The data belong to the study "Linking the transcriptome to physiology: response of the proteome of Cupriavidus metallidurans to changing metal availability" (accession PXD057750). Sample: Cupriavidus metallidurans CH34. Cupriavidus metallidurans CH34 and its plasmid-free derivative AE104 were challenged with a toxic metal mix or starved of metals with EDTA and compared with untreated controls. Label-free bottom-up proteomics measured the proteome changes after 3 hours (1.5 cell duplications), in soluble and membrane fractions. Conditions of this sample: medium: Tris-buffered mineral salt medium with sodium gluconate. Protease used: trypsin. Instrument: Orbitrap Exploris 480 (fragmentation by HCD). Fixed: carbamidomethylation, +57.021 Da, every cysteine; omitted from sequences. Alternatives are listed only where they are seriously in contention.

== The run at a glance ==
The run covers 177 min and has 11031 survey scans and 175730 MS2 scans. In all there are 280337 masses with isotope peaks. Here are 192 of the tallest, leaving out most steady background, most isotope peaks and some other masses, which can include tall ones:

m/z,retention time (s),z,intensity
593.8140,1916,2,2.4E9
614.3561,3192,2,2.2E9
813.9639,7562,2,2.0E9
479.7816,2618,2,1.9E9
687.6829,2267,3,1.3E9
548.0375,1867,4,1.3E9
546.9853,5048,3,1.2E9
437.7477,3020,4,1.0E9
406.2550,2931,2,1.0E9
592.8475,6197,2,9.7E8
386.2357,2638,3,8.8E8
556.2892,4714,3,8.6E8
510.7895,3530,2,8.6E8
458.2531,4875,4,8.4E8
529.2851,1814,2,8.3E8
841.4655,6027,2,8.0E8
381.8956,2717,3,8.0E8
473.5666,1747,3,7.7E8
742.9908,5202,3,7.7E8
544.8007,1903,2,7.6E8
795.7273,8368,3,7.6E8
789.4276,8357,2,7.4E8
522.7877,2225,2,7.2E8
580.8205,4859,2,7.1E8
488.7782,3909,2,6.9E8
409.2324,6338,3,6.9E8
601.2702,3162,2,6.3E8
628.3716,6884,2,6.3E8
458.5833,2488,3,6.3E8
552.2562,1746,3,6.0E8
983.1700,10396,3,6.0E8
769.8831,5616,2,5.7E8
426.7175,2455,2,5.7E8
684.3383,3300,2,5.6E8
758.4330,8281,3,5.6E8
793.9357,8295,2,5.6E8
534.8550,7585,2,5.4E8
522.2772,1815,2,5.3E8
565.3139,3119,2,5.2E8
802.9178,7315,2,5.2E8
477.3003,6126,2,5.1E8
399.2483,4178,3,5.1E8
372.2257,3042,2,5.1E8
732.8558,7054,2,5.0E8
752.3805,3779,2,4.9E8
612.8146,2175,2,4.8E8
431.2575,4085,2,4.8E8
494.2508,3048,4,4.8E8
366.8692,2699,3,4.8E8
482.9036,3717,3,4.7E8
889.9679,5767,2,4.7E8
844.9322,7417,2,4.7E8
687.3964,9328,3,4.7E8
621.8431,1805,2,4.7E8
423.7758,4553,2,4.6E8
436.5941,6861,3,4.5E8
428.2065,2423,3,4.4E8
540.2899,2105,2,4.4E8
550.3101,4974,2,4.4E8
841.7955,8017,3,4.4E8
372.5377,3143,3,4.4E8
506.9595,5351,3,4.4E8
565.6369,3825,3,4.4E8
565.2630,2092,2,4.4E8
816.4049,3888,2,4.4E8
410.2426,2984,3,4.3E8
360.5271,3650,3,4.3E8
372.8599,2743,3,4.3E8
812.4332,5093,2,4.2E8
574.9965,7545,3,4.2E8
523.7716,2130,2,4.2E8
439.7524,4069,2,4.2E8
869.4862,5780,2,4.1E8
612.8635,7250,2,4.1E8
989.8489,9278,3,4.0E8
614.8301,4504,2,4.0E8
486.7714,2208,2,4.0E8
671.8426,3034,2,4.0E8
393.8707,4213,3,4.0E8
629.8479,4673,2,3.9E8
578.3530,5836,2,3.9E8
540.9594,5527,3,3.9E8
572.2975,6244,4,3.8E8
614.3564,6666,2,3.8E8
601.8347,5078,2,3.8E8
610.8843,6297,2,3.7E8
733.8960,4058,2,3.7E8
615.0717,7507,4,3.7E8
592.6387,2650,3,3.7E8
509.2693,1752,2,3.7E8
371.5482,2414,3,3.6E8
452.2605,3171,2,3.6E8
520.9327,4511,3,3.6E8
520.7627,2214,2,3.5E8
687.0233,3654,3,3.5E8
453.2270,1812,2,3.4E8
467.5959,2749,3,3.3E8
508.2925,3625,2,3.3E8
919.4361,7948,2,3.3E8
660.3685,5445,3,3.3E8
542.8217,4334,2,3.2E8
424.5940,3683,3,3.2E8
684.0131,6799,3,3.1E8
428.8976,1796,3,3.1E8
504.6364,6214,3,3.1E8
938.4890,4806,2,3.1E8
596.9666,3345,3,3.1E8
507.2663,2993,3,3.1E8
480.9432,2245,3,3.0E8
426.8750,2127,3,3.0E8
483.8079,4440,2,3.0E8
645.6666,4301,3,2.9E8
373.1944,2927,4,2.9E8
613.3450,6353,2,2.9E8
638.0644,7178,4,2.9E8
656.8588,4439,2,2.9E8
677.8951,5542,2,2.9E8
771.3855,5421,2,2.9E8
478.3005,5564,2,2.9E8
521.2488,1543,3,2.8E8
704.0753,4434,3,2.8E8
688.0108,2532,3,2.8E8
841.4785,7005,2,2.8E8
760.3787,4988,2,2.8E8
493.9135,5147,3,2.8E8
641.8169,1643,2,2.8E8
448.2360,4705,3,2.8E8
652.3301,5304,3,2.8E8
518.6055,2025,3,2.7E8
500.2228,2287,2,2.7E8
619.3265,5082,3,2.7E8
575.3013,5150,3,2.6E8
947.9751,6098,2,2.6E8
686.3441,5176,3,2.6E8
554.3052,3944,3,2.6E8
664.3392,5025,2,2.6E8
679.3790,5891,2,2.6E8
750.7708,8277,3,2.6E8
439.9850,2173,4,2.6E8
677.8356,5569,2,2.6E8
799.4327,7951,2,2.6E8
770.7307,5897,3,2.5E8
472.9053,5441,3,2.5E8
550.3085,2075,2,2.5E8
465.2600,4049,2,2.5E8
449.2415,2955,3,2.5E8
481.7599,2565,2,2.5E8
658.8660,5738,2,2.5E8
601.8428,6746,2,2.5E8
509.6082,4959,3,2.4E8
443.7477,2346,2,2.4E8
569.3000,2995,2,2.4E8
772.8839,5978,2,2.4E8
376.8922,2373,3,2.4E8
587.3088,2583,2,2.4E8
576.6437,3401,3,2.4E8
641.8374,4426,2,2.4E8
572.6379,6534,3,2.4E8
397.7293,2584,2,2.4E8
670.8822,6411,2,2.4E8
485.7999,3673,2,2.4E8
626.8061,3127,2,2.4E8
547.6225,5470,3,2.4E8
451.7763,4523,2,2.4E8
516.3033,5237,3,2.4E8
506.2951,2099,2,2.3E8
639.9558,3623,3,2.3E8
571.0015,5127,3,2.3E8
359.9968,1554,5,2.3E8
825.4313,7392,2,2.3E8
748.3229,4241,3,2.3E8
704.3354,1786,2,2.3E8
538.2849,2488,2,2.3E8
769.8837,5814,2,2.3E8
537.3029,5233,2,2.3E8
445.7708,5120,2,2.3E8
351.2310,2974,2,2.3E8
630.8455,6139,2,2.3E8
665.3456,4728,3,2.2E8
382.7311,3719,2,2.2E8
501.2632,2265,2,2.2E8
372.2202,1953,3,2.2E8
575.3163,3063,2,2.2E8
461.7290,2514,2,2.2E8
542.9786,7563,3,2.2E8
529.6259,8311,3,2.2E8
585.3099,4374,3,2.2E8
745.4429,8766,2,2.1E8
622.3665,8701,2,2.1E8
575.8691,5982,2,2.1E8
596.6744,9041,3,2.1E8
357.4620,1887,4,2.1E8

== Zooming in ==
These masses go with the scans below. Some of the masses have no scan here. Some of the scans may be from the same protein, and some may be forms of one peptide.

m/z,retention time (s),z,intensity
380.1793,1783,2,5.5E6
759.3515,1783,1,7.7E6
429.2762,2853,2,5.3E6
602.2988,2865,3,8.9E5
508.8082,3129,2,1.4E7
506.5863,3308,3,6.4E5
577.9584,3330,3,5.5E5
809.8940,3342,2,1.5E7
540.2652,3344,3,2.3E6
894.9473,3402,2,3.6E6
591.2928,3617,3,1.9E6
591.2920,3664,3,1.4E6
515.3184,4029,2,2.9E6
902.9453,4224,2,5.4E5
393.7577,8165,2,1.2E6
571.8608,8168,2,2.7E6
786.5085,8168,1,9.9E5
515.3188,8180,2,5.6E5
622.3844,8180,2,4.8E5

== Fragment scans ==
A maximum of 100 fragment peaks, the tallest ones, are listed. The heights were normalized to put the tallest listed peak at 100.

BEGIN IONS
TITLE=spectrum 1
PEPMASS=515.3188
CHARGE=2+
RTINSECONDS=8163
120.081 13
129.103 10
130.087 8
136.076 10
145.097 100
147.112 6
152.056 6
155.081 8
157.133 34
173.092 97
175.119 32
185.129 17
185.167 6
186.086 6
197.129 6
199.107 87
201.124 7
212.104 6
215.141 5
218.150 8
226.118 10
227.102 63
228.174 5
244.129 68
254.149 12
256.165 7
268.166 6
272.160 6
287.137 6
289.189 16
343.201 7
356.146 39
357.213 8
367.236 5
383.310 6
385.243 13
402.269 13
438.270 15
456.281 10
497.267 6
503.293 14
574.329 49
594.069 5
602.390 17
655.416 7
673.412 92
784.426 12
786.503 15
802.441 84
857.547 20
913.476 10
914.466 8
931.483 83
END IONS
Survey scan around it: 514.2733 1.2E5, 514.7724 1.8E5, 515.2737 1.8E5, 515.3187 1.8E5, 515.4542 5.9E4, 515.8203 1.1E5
Proposed peptides:
* TAAIATVLAAK: 99%
Source protein: Elongation factor Tu (tuf1, Q1LI13)
Identified fragments: y1-H2O (129.103), y1-NH3 (130.087), a2 (145.097), y1 (147.112), b2-H2O (155.081), int(AI-CO) (157.133), b2 (173.092), int(AI) (185.129), y2-NH3 (201.124), y2 (218.150), b3-H2O (226.118), b3 (244.129), int(AAI) (256.165), y3-NH3 (272.160), y3 (289.189), b4 (357.213), y4-NH3 (385.243), y4 (402.269), y10-NH3++ (456.281), y6 (602.390), y7-H2O (655.416), y7 (673.412), y8 (786.503), y9 (857.547)

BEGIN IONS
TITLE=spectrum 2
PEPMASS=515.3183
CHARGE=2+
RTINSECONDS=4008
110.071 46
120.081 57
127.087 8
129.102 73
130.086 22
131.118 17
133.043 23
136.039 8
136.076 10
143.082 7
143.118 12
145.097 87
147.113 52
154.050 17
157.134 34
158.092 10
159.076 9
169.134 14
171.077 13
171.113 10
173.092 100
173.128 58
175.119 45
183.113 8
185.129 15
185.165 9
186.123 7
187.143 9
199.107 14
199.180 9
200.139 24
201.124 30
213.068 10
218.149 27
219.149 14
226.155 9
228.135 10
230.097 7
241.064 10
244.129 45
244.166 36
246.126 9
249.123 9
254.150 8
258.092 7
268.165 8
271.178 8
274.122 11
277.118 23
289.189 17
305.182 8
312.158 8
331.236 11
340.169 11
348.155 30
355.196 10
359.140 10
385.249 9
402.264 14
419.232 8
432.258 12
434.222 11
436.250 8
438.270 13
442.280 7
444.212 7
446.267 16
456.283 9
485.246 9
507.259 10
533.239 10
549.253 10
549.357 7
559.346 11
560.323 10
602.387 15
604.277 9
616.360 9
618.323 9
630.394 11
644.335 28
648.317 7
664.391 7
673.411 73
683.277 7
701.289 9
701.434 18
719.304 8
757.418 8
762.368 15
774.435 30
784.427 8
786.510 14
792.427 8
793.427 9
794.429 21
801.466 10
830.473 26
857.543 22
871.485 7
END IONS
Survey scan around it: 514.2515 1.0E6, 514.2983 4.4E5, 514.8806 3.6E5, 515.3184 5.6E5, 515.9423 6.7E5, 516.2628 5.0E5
The same precursor as scan 1, but 69 min earlier. The peaks in common include scan 1's b2, b3, y1, y2, y3, y6, y8 and y9.
Proposed peptides:
* TAAIATVLAAK: 99%
Source protein: Elongation factor Tu (tuf1, Q1LI13)
Identified fragments: y1-H2O (129.102), y1-NH3 (130.086), a2 (145.097), y1 (147.113), b2 (173.092), y2-H2O (200.139), y2-NH3 (201.124), y2 (218.149), b3 (244.129), y3-H2O (271.178), y3 (289.189), y4-NH3 (385.249), y10-NH3++ (456.283), y6 (602.387), y8 (786.510), y9 (857.543)

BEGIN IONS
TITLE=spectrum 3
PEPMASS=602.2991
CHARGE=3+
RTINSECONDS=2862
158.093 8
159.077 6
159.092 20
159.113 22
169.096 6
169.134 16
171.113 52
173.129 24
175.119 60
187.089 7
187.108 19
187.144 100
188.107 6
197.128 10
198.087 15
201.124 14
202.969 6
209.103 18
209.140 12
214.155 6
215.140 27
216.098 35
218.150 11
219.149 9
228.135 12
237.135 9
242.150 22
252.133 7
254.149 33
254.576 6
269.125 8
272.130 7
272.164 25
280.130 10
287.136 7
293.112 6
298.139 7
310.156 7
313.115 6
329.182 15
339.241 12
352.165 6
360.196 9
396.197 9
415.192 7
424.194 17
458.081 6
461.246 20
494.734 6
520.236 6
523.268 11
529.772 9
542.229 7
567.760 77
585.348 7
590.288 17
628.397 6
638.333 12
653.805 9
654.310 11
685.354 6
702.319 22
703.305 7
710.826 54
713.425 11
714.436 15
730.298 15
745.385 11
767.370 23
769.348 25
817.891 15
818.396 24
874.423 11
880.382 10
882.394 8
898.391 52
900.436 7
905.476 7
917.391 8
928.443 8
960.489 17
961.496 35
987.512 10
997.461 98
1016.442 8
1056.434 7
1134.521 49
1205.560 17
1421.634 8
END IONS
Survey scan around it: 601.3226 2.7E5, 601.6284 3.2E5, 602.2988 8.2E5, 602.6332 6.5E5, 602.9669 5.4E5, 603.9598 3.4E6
Proposed peptides: unknown

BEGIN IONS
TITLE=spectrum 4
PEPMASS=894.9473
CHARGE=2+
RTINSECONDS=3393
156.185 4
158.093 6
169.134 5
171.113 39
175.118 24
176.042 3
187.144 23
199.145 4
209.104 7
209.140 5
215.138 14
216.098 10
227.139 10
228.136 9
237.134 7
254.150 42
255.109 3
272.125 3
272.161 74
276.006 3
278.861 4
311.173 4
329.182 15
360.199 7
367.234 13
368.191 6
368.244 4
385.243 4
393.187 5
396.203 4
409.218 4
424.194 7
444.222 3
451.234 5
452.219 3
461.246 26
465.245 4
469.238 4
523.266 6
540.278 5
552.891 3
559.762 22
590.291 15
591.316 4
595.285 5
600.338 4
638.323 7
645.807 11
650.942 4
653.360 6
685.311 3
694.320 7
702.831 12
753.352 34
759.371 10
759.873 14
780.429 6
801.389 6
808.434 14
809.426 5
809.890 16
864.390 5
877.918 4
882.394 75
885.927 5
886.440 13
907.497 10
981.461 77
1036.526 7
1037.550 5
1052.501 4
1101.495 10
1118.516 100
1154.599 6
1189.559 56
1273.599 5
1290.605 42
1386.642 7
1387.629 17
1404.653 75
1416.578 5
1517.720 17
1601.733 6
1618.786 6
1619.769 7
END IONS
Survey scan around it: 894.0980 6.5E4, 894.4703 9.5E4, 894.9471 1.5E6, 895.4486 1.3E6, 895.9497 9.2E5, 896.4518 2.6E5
Proposed peptides:
* GITINTAHVEYETANR: 99%
Source protein: Elongation factor Tu (tuf1, Q1LI13)
Identified fragments: y1-NH3 (158.093), b2 (171.113), y1 (175.118), int(IT-CO) (187.144), int(AH) (209.104), int(HV-CO) (209.140), int(IT) (215.138), int(NT) (216.098), int(HV) (237.134), b3-H2O (254.150), b3 (272.161), int(TIN-H2O) (311.173), int(TIN) (329.182), y3 (360.199), b4-H2O (367.234), b4 (385.243), b8-NH3++ (396.203), int(TAHV) (409.218), int(NTAH) (424.194), y4-NH3 (444.222), y4 (461.246), y9++ (559.762), y5 (590.291), y10++ (595.285), b6 (600.338), y11++ (645.807), b7-H2O (653.360), y12-NH3++ (694.320), y12++ (702.831), y6 (753.352), y13++ (759.371), y13++ isotope (759.873), y14-NH3++ (801.389), b8 (808.434), y14++ (809.890), y7-H2O (864.390), y7 (882.394), precursor-H2O++ (885.927), precursor-NH3++ (886.440), b9 (907.497), y8 (981.461), b10 (1036.526), y9-NH3 (1101.495), y9 (1118.516), y10 (1189.559), y11-NH3 (1273.599), y11 (1290.605), y12-H2O (1386.642), y12-NH3 (1387.629), y12 (1404.653), y13 (1517.720), y14-NH3 (1601.733), y14 (1618.786)

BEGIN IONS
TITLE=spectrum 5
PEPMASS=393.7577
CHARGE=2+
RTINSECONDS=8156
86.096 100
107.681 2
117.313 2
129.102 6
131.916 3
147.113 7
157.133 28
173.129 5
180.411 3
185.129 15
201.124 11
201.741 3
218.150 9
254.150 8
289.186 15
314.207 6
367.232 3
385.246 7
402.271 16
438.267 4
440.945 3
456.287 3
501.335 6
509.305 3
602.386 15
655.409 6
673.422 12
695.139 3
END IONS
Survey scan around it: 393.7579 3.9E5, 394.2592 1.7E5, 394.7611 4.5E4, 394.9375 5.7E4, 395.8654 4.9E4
Compared with scan 2, the neutral mass is about 243.12 Da lighter. The peaks in common include that scan's y1, y2, y3 and y6.
Proposed peptides:
* IATVLAAK: 99%
Source protein: Elongation factor Tu (tuf1, Q1LI13)
Identified fragments: immonium L/I (86.096), y1-H2O (129.102), y1 (147.113), a2 (157.133), b2 (185.129), y2-NH3 (201.124), y2 (218.150), y3 (289.186), int(TVL) (314.207), b4-H2O (367.232), b4 (385.246), y4 (402.271), y5 (501.335), y6 (602.386), y7-H2O (655.409), y7 (673.422)

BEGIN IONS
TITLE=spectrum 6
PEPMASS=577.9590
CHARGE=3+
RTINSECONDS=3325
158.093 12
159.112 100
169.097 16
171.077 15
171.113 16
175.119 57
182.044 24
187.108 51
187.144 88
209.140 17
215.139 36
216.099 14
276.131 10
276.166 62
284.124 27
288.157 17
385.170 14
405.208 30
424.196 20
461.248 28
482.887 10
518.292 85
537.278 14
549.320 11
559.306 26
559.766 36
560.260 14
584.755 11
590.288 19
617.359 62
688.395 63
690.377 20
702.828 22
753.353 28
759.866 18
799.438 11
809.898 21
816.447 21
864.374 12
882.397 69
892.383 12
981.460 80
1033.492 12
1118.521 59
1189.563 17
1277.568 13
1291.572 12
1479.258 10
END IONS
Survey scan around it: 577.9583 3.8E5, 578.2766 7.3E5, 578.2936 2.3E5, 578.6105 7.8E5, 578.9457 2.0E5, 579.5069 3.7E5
Against scan 4, the neutral mass is about 57.02 Da lighter. Shared peaks include scan 4's y6, y7, y8, y9, y9++, y10, y12++ and y14++. Shifted by that mass: that scan's b3 to 215.139 (b2 here).
Proposed peptides:
* ITINTAHVEYETANR: 99%
Source protein: Elongation factor Tu (tuf1, Q1LI13)
Identified fragments: y1-NH3 (158.093), y1 (175.119), a2 (187.144), b2 (215.139), int(NT) (216.099), int(NTAH) (424.196), y4 (461.248), y9++ (559.766), y5 (590.288), y12++ (702.828), y6 (753.353), y14++ (809.898), y7-H2O (864.374), y7 (882.397), y8 (981.460), y9 (1118.521), y10 (1189.563)

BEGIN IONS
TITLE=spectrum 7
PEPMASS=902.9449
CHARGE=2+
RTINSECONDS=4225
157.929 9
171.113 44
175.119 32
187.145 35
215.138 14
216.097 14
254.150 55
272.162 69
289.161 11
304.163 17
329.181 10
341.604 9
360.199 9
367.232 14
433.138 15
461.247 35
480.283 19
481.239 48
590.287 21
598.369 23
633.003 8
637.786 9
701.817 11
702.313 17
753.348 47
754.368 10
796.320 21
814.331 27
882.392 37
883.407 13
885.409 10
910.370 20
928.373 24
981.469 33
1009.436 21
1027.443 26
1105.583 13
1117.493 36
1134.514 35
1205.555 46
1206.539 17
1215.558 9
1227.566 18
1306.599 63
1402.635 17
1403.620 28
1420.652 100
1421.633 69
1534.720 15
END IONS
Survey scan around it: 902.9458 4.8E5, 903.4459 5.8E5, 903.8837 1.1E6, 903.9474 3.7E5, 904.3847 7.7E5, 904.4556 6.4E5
Relative to scan 4, the neutral mass is about 16.00 Da heavier. Shared peaks include scan 4's b3, y1, y3, y4, y5, y6, y7 and y8. Moved by the same mass: scan 4's y9 to 1134.514, y10 to 1205.555, y11 to 1306.599, y12 to 1420.652.
Proposed peptides:
* GITINTAH[Oxidation]VEYETANR: 90%
Source protein: Elongation factor Tu (tuf1, Q1LI13)
Identified fragments: b2 (171.113), y1 (175.119), int(IT-CO) (187.145), int(IT) (215.138), int(NT) (216.097), b3-H2O (254.150), b3 (272.162), y2 (289.161), int(TIN) (329.181), y3 (360.199), b4-H2O (367.232), y4 (461.247), y5 (590.287), y12-H2O++ (701.817), y12-NH3++ (702.313), y6 (753.348), y7 (882.392), y8 (981.469), y9-NH3 (1117.493), y9 (1134.514), y10 (1205.555), y11 (1306.599), y12-H2O (1402.635), y12-NH3 (1403.620), y12 (1420.652)

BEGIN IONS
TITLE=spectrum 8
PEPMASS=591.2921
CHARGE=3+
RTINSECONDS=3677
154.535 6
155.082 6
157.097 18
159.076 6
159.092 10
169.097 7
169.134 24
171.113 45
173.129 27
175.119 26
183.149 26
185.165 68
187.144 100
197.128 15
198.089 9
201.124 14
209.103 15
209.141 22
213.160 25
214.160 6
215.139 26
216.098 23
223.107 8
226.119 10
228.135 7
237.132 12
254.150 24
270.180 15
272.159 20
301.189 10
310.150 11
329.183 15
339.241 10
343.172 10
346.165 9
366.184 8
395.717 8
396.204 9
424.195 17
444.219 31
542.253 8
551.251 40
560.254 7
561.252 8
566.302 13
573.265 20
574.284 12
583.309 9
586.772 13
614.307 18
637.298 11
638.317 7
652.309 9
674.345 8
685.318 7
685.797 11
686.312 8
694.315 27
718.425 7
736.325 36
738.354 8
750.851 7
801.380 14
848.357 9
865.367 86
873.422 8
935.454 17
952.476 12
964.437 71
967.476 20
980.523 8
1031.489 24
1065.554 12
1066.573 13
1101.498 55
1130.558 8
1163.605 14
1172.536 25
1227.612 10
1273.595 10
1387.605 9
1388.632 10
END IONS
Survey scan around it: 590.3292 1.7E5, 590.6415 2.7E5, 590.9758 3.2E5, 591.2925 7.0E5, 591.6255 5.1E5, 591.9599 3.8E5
Compared with scan 4, this peptide measures about 17.03 Da lighter. Shared peaks include scan 4's b2, b3 and y1. Shifted by that mass: scan 4's y3 to 343.172, y4 to 444.219, y5 to 573.265, y6 to 736.325, y7 to 865.367.
Proposed peptides:
* GITINTAHVEYETAN[Ammonia-loss]R: 70%
Source protein: Elongation factor Tu (tuf1, Q1LI13), if the peptide is right
Identified fragments: b2 (171.113), y1 (175.119), int(IT-CO) (187.144), int(IT-H2O) (197.128), int(NT-H2O) (198.089), int(AH) (209.103), int(HV-CO) (209.141), int(IT) (215.139), int(NT) (216.098), int(IN) (228.135), int(HV) (237.132), b3-H2O (254.150), b3 (272.159), int(TAH) (310.150), int(TIN) (329.183), y3 (343.172), b8-H2O++ (395.717), b8-NH3++ (396.204), int(NTAH) (424.195), y4 (444.219), y9-H2O++ (542.253), y9++ (551.251), y5 (573.265), b6-NH3 (583.309), y10++ (586.772), y11++ (637.298), y12-H2O++ (685.318), y12-NH3++ (685.797), y12++ (694.315), y6 (736.325), y13++ (750.851), y14++ (801.380), y7 (865.367), y8 (964.437), y9 (1101.498), y10 (1172.536), y11 (1273.595), y12 (1387.605)

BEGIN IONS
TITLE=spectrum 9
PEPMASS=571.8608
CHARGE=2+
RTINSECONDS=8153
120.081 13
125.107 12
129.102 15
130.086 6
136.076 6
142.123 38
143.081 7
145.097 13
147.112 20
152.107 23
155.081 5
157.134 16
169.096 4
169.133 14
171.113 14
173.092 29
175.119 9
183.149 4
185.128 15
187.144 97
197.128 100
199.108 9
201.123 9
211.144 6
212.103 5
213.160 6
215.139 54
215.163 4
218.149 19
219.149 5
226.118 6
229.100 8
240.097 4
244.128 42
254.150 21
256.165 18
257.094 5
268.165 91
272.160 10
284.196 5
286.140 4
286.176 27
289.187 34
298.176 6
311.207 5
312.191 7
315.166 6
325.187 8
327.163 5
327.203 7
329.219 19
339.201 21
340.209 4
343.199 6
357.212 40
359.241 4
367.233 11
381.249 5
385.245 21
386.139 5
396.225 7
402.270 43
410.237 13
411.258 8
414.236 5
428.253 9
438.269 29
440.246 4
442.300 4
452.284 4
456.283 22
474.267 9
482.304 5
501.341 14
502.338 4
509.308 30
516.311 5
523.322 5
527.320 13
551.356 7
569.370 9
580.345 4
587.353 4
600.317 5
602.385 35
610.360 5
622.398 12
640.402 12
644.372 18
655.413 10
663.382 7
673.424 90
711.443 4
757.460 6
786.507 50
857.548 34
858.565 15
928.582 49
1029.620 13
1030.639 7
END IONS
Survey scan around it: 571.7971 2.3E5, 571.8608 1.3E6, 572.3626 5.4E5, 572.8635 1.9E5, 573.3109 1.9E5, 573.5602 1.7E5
Compared with scan 1, this peptide measures about 113.08 Da heavier. Recurring here: that scan's y1, y2, y3, y4, y6, y7, y8 and y9. Moved by the same mass: scan 1's b2 to 286.176 (b3 here), b3 to 357.212 (b4 here).
Proposed peptides:
* LTAAIATVLAAK: 99%
Source protein: Elongation factor Tu (tuf1, Q1LI13)
Identified fragments: y1-H2O (129.102), y1-NH3 (130.086), int(AA) (143.081), int(TA-CO) (145.097), y1 (147.112), int(TA-H2O) (155.081), int(AI-CO) (157.134), int(TA) (173.092), int(AI) (185.128), a2 (187.144), b2-H2O (197.128), y2-NH3 (201.123), int(VL) (213.160), b2 (215.139), y2 (218.149), int(TAA-H2O) (226.118), int(TAA) (244.128), int(AAI) (256.165), b3-H2O (268.165), y3-NH3 (272.160), int(VLA) (284.196), b3 (286.176), y3 (289.187), int(AAIA) (327.203), a4 (329.219), b4-H2O (339.201), b4 (357.212), y4-NH3 (385.245), y4 (402.270), b5-H2O (452.284), y10-NH3++ (456.283), y5 (501.341), b6-H2O (523.322), y6 (602.385), y7-H2O (655.413), y7 (673.424), y8 (786.507), y9 (857.548), y10 (928.582), y11 (1029.620)

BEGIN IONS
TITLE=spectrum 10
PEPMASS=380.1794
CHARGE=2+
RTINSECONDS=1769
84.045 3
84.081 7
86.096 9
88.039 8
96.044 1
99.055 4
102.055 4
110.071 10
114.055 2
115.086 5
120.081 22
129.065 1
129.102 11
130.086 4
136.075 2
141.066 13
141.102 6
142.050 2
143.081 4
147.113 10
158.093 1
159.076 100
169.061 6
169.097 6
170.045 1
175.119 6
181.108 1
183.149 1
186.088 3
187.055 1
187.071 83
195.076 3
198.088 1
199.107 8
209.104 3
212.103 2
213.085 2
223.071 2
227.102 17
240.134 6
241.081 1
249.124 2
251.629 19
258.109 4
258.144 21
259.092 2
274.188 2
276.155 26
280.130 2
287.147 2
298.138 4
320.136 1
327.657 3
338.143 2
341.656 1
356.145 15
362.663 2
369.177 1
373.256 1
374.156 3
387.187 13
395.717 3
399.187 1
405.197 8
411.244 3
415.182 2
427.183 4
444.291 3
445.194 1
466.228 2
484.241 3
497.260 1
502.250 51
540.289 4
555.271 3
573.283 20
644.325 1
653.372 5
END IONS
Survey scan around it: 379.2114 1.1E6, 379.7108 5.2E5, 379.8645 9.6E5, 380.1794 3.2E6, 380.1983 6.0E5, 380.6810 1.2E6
Proposed peptides:
* DAAPEEK: 99%
Source protein: Elongation factor Tu (tuf1, Q1LI13)
Identified fragments: immonium E-H2O (84.045), immonium K-NH3 (84.081), a1 (88.039), immonium E (102.055), int(AA-CO) (115.086), y1-H2O (129.102), y1-NH3 (130.086), int(AP-CO) (141.102), int(AA) (143.081), y1 (147.113), a2 (159.076), b2-H2O (169.061), int(AP) (169.097), b2 (187.071), int(PE-CO) (199.107), int(PE) (227.102), int(AAP) (240.134), int(EE-H2O) (241.081), y4++ (251.629), b3 (258.109), y2-H2O (258.144), int(EE) (259.092), y2 (276.155), int(APE-H2O) (280.130), y5++ (287.147), int(APE) (298.138), int(PEE) (356.145), int(AAPE) (369.177), y3-H2O (387.187), y3 (405.197), int(APEE) (427.183), y4-H2O (484.241), y4 (502.250), y5-H2O (555.271), y5 (573.283), y6 (644.325)

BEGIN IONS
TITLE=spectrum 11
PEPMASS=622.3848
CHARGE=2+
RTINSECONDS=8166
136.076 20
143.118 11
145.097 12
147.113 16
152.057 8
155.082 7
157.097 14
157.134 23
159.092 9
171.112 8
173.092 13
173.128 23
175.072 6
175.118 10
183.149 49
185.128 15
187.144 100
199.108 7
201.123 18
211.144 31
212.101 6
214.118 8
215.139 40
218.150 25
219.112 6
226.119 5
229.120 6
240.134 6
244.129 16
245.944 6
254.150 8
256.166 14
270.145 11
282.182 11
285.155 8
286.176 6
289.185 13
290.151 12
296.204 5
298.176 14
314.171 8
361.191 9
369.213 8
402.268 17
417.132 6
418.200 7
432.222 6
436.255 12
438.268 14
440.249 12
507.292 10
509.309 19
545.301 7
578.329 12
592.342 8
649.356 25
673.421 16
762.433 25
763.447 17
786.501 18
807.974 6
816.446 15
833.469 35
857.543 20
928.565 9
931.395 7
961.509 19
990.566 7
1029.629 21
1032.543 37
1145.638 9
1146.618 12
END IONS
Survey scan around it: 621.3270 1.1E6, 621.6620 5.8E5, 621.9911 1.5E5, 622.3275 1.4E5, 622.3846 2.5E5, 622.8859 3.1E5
Compared with scan 9, this peptide measures about 101.05 Da heavier. Recurring here: scan 9's y2, y3, y4, y7, y8, y9, y10 and y11.
Proposed peptides:
* TLTAAIATVLAAK: 99%
Source protein: Elongation factor Tu (tuf1, Q1LI13)
Identified fragments: y1 (147.113), a2 (187.144), y2-NH3 (201.123), b2 (215.139), y2 (218.150), int(TAA-H2O) (226.119), int(TAA) (244.129), int(AAI) (256.166), int(LTA) (286.176), y3 (289.185), b3-H2O (298.176), b4-H2O (369.213), y4 (402.268), b5-H2O (440.249), y7 (673.421), y8 (786.501), y9 (857.543), y10 (928.565), y11 (1029.629)

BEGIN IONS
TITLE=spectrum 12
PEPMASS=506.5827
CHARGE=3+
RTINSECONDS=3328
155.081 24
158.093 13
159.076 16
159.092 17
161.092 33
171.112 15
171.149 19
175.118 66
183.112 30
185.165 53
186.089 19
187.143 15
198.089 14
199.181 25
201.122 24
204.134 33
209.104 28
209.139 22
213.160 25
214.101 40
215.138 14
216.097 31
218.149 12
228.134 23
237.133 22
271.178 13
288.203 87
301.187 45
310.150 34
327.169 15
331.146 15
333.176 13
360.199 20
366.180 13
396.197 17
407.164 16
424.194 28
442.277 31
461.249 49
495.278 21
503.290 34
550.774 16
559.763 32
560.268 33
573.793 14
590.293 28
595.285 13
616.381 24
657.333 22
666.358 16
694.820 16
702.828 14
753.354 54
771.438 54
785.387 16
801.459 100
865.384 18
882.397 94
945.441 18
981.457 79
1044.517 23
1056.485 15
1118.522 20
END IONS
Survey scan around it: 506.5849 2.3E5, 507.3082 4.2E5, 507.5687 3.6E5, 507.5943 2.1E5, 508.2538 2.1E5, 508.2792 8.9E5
Relative to scan 6, the neutral mass is about 214.13 Da lighter. Recurring here: scan 6's y4, y5, y6, y7, y8, y9, y9++ and y12++.
Proposed peptides:
* INTAHVEYETANR: 99%
Source protein: Elongation factor Tu (tuf1, Q1LI13)
Identified fragments: y1-NH3 (158.093), y1 (175.118), b2 (228.134), a3 (301.187), int(TAH) (310.150), y3 (360.199), int(HVE) (366.180), int(NTAH) (424.194), y4 (461.249), y9++ (559.763), y9++ isotope (560.268), y5 (590.293), y10++ (595.285), y12++ (702.828), y6 (753.354), y7-NH3 (865.384), y7 (882.397), y8 (981.457), y9 (1118.522)

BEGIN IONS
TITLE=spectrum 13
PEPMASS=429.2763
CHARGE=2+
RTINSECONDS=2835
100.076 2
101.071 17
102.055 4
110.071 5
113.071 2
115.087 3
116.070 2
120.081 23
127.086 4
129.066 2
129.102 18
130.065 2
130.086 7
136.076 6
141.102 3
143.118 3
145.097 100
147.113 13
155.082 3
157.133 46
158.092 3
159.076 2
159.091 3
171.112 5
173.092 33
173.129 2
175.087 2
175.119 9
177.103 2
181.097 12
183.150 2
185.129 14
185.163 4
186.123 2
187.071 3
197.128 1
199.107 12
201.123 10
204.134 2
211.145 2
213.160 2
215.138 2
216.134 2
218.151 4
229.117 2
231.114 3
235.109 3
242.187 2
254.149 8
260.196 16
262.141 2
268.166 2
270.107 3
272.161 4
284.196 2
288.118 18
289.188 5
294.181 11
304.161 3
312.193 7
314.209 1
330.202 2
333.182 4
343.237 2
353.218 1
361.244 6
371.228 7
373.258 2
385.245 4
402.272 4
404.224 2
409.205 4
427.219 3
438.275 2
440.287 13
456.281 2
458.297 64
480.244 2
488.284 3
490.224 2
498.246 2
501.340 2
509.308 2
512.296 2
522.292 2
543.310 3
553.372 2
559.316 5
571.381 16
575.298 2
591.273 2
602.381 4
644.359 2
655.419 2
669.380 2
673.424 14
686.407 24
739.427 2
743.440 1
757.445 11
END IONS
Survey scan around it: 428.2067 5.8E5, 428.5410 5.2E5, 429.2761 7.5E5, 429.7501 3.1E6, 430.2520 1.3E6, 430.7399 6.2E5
Compared with scan 5, this peptide measures about 71.04 Da heavier. The peaks in common include scan 5's y1, y2, y3, y4, y5, y6 and y7. Moved by the same mass: scan 5's b4 to 456.281 (b5 here).
Proposed peptides:
* AIATVLAAK: 99%
Source protein: Elongation factor Tu (tuf1, Q1LI13)
Identified fragments: y1-H2O (129.102), y1-NH3 (130.086), y1 (147.113), a2 (157.133), b2 (185.129), y2-NH3 (201.123), y2 (218.151), y3-NH3 (272.161), y3 (289.188), y4-NH3 (385.245), y4 (402.272), b5-H2O (438.275), b5 (456.281), y5 (501.340), y6 (602.381), y7-H2O (655.419), y7 (673.424)

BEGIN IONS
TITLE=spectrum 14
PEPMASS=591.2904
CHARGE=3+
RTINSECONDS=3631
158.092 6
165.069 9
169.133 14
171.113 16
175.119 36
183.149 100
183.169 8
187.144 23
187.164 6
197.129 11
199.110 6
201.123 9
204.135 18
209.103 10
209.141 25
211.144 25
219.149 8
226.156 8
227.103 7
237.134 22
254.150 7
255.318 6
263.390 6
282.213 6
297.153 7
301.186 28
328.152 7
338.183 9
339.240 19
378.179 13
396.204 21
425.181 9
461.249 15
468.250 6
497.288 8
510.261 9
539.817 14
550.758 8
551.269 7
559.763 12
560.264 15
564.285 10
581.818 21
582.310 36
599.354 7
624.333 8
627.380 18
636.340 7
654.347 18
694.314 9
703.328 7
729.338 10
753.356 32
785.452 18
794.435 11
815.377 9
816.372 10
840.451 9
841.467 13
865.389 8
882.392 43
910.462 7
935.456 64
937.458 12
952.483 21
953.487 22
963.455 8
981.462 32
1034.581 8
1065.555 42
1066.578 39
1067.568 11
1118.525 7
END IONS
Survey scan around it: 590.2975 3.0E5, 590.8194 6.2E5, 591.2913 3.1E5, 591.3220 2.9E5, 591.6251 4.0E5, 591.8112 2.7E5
Compared with scan 4, this peptide measures about 17.03 Da lighter. The peaks in common include that scan's b2, y1, y4, y6, y7, y8, y9 and y9++. Moved by the same mass, divided by the ion's charge: scan 4's y12++ to 694.314.
Proposed peptides:
* GITIN[Ammonia-loss]TAHVEYETANR: 70%
Source protein: Elongation factor Tu (tuf1, Q1LI13), if the peptide is right
Identified fragments: y1-NH3 (158.092), b2 (171.113), y1 (175.119), b3-H2O (254.150), b8++ (396.204), y4 (461.249), b10++ (510.261), y9-H2O++ (550.758), y9++ (559.763), y9++ isotope (560.264), b7-H2O (636.340), b7 (654.347), y12++ (694.314), y6 (753.356), y7 (882.392), y8-H2O (963.455), y8 (981.462), y9 (1118.525)

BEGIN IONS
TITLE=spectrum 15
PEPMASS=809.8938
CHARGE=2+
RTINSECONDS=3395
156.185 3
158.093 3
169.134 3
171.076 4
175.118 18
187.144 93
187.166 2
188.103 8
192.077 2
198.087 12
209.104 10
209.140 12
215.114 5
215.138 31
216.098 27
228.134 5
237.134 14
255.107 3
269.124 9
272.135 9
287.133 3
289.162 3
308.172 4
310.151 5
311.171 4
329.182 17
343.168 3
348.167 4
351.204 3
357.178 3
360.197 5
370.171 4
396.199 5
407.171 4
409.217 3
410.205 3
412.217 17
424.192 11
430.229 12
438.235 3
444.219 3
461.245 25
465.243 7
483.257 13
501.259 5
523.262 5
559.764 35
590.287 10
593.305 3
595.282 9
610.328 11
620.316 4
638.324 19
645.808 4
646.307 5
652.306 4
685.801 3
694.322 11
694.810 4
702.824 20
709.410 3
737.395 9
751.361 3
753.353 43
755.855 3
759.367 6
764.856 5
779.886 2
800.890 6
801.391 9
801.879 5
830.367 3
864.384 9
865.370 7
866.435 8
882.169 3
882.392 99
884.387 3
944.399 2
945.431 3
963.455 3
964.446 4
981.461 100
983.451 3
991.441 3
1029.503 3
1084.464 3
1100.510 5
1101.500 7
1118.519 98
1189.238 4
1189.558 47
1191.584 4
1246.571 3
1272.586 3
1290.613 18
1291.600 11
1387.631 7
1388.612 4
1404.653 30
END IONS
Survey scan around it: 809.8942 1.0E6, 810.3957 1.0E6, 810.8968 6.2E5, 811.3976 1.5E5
Relative to scan 12, the neutral mass is about 101.05 Da heavier. The peaks in common include scan 12's y5, y6, y7, y8, y9, y9++, y10++ and y12++. Shifted by that mass: that scan's b2 to 329.182 (b3 here).
Proposed peptides:
* TINTAHVEYETANR: 99%
Source protein: Elongation factor Tu (tuf1, Q1LI13)
Identified fragments: y1-NH3 (158.093), y1 (175.118), a2 (187.144), int(NT-CO) (188.103), int(NT-H2O) (198.087), int(AH) (209.104), int(HV-CO) (209.140), b2 (215.138), int(NT) (216.098), int(IN) (228.134), int(HV) (237.134), int(NTA-H2O) (269.124), y2-NH3 (272.135), int(NTA) (287.133), y2 (289.162), int(AHV) (308.172), int(TAH) (310.151), b3-H2O (311.171), b3 (329.182), y3-NH3 (343.168), y3 (360.197), int(TAHV) (409.217), b4-H2O (412.217), int(NTAH) (424.192), b4 (430.229), y4-NH3 (444.219), y4 (461.245), b5-H2O (483.257), b5 (501.259), y9++ (559.764), y5 (590.287), y10++ (595.282), a6 (610.328), b6-H2O (620.316), b6 (638.324), y11++ (645.808), y11++ isotope (646.307), y12-NH3++ (694.322), y12++ (702.824), b7 (737.395), y6 (753.353), y13++ (759.367), precursor-H2O++ (800.890), precursor-H2O++ isotope (801.391), y7-H2O (864.384), y7-NH3 (865.370), b8 (866.435), y7 (882.392), y8-H2O (963.455), y8-NH3 (964.446), y8 (981.461), b9 (1029.503), y9-H2O (1100.510), y9-NH3 (1101.500), y9 (1118.519), y10 (1189.558), y11-H2O (1272.586), y11 (1290.613), y12-NH3 (1387.631), y12 (1404.653)

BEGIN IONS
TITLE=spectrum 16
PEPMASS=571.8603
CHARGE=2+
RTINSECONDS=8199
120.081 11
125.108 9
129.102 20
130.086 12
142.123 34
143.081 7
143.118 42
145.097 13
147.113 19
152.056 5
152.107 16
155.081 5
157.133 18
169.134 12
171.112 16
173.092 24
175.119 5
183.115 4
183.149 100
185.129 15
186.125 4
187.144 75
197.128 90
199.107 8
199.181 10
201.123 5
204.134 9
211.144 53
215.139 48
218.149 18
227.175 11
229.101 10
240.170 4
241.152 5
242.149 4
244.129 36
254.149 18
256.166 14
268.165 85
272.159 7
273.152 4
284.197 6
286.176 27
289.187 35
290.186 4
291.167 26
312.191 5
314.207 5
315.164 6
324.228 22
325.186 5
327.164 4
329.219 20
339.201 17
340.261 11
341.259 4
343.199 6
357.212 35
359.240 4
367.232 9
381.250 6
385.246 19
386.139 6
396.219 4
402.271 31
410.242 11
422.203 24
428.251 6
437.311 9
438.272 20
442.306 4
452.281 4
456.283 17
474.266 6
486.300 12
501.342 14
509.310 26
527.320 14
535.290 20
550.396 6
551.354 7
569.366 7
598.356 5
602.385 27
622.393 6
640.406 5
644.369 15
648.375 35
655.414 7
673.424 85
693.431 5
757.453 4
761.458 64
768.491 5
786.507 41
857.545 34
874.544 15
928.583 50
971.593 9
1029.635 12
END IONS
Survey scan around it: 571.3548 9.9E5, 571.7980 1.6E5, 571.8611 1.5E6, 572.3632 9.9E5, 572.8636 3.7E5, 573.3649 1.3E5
Same precursor as scan 9. Shared peaks include scan 9's y4, y5, y6, y7, y8, y9, y10 and y11.
Proposed peptides:
* LTAAIATVLAAK: 99%
Source protein: Elongation factor Tu (tuf1, Q1LI13)
Identified fragments: y1-H2O (129.102), y1-NH3 (130.086), int(AA) (143.081), int(TA-CO) (145.097), y1 (147.113), int(TA-H2O) (155.081), int(AI-CO) (157.133), int(TA) (173.092), int(AI) (185.129), a2 (187.144), b2-H2O (197.128), y2-NH3 (201.123), b2 (215.139), y2 (218.149), int(TAA) (244.129), int(AAI) (256.166), b3-H2O (268.165), y3-NH3 (272.159), int(VLA) (284.197), b3 (286.176), y3 (289.187), int(TVL) (314.207), a4 (329.219), b4-H2O (339.201), b4 (357.212), y4-NH3 (385.246), y4 (402.271), y10-NH3++ (456.283), y5 (501.342), y6 (602.385), y7-H2O (655.414), y7 (673.424), y8-H2O (768.491), y8 (786.507), y9 (857.545), y10 (928.583), y11 (1029.635)

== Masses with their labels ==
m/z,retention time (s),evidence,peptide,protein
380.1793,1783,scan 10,DAAPEEK,tuf1
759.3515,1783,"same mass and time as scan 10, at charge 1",DAAPEEK,tuf1
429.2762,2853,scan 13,AIATVLAAK,tuf1
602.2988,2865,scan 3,unassigned,-
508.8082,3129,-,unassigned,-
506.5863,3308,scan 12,INTAHVEYETANR,tuf1
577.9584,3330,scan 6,ITINTAHVEYETANR,tuf1
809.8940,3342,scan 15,TINTAHVEYETANR,tuf1
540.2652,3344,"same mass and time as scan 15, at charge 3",TINTAHVEYETANR,tuf1
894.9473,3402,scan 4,GITINTAHVEYETANR,tuf1
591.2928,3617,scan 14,GITIN[Ammonia-loss]TAHVEYETANR (uncertain),"tuf1, if the peptide is right"
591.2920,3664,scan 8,GITINTAHVEYETAN[Ammonia-loss]R (uncertain),"tuf1, if the peptide is right"
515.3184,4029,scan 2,TAAIATVLAAK,tuf1
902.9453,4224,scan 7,GITINTAH[Oxidation]VEYETANR,tuf1
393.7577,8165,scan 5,IATVLAAK,tuf1
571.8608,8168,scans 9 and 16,LTAAIATVLAAK,tuf1
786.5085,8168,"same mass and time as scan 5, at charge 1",IATVLAAK,tuf1
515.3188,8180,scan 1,TAAIATVLAAK,tuf1
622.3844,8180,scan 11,TLTAAIATVLAAK,tuf1

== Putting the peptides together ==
- Scans 1, 2, 4, 5, 6, 7, 9, 10, 11, 12, 13, 15 and 16: 10 peptides of Elongation factor Tu (tuf1, Q1LI13). These scans cover residues 27-39, 51-57 and 60-75 of its 396 residues. Scans 8 and 14 may belong here too.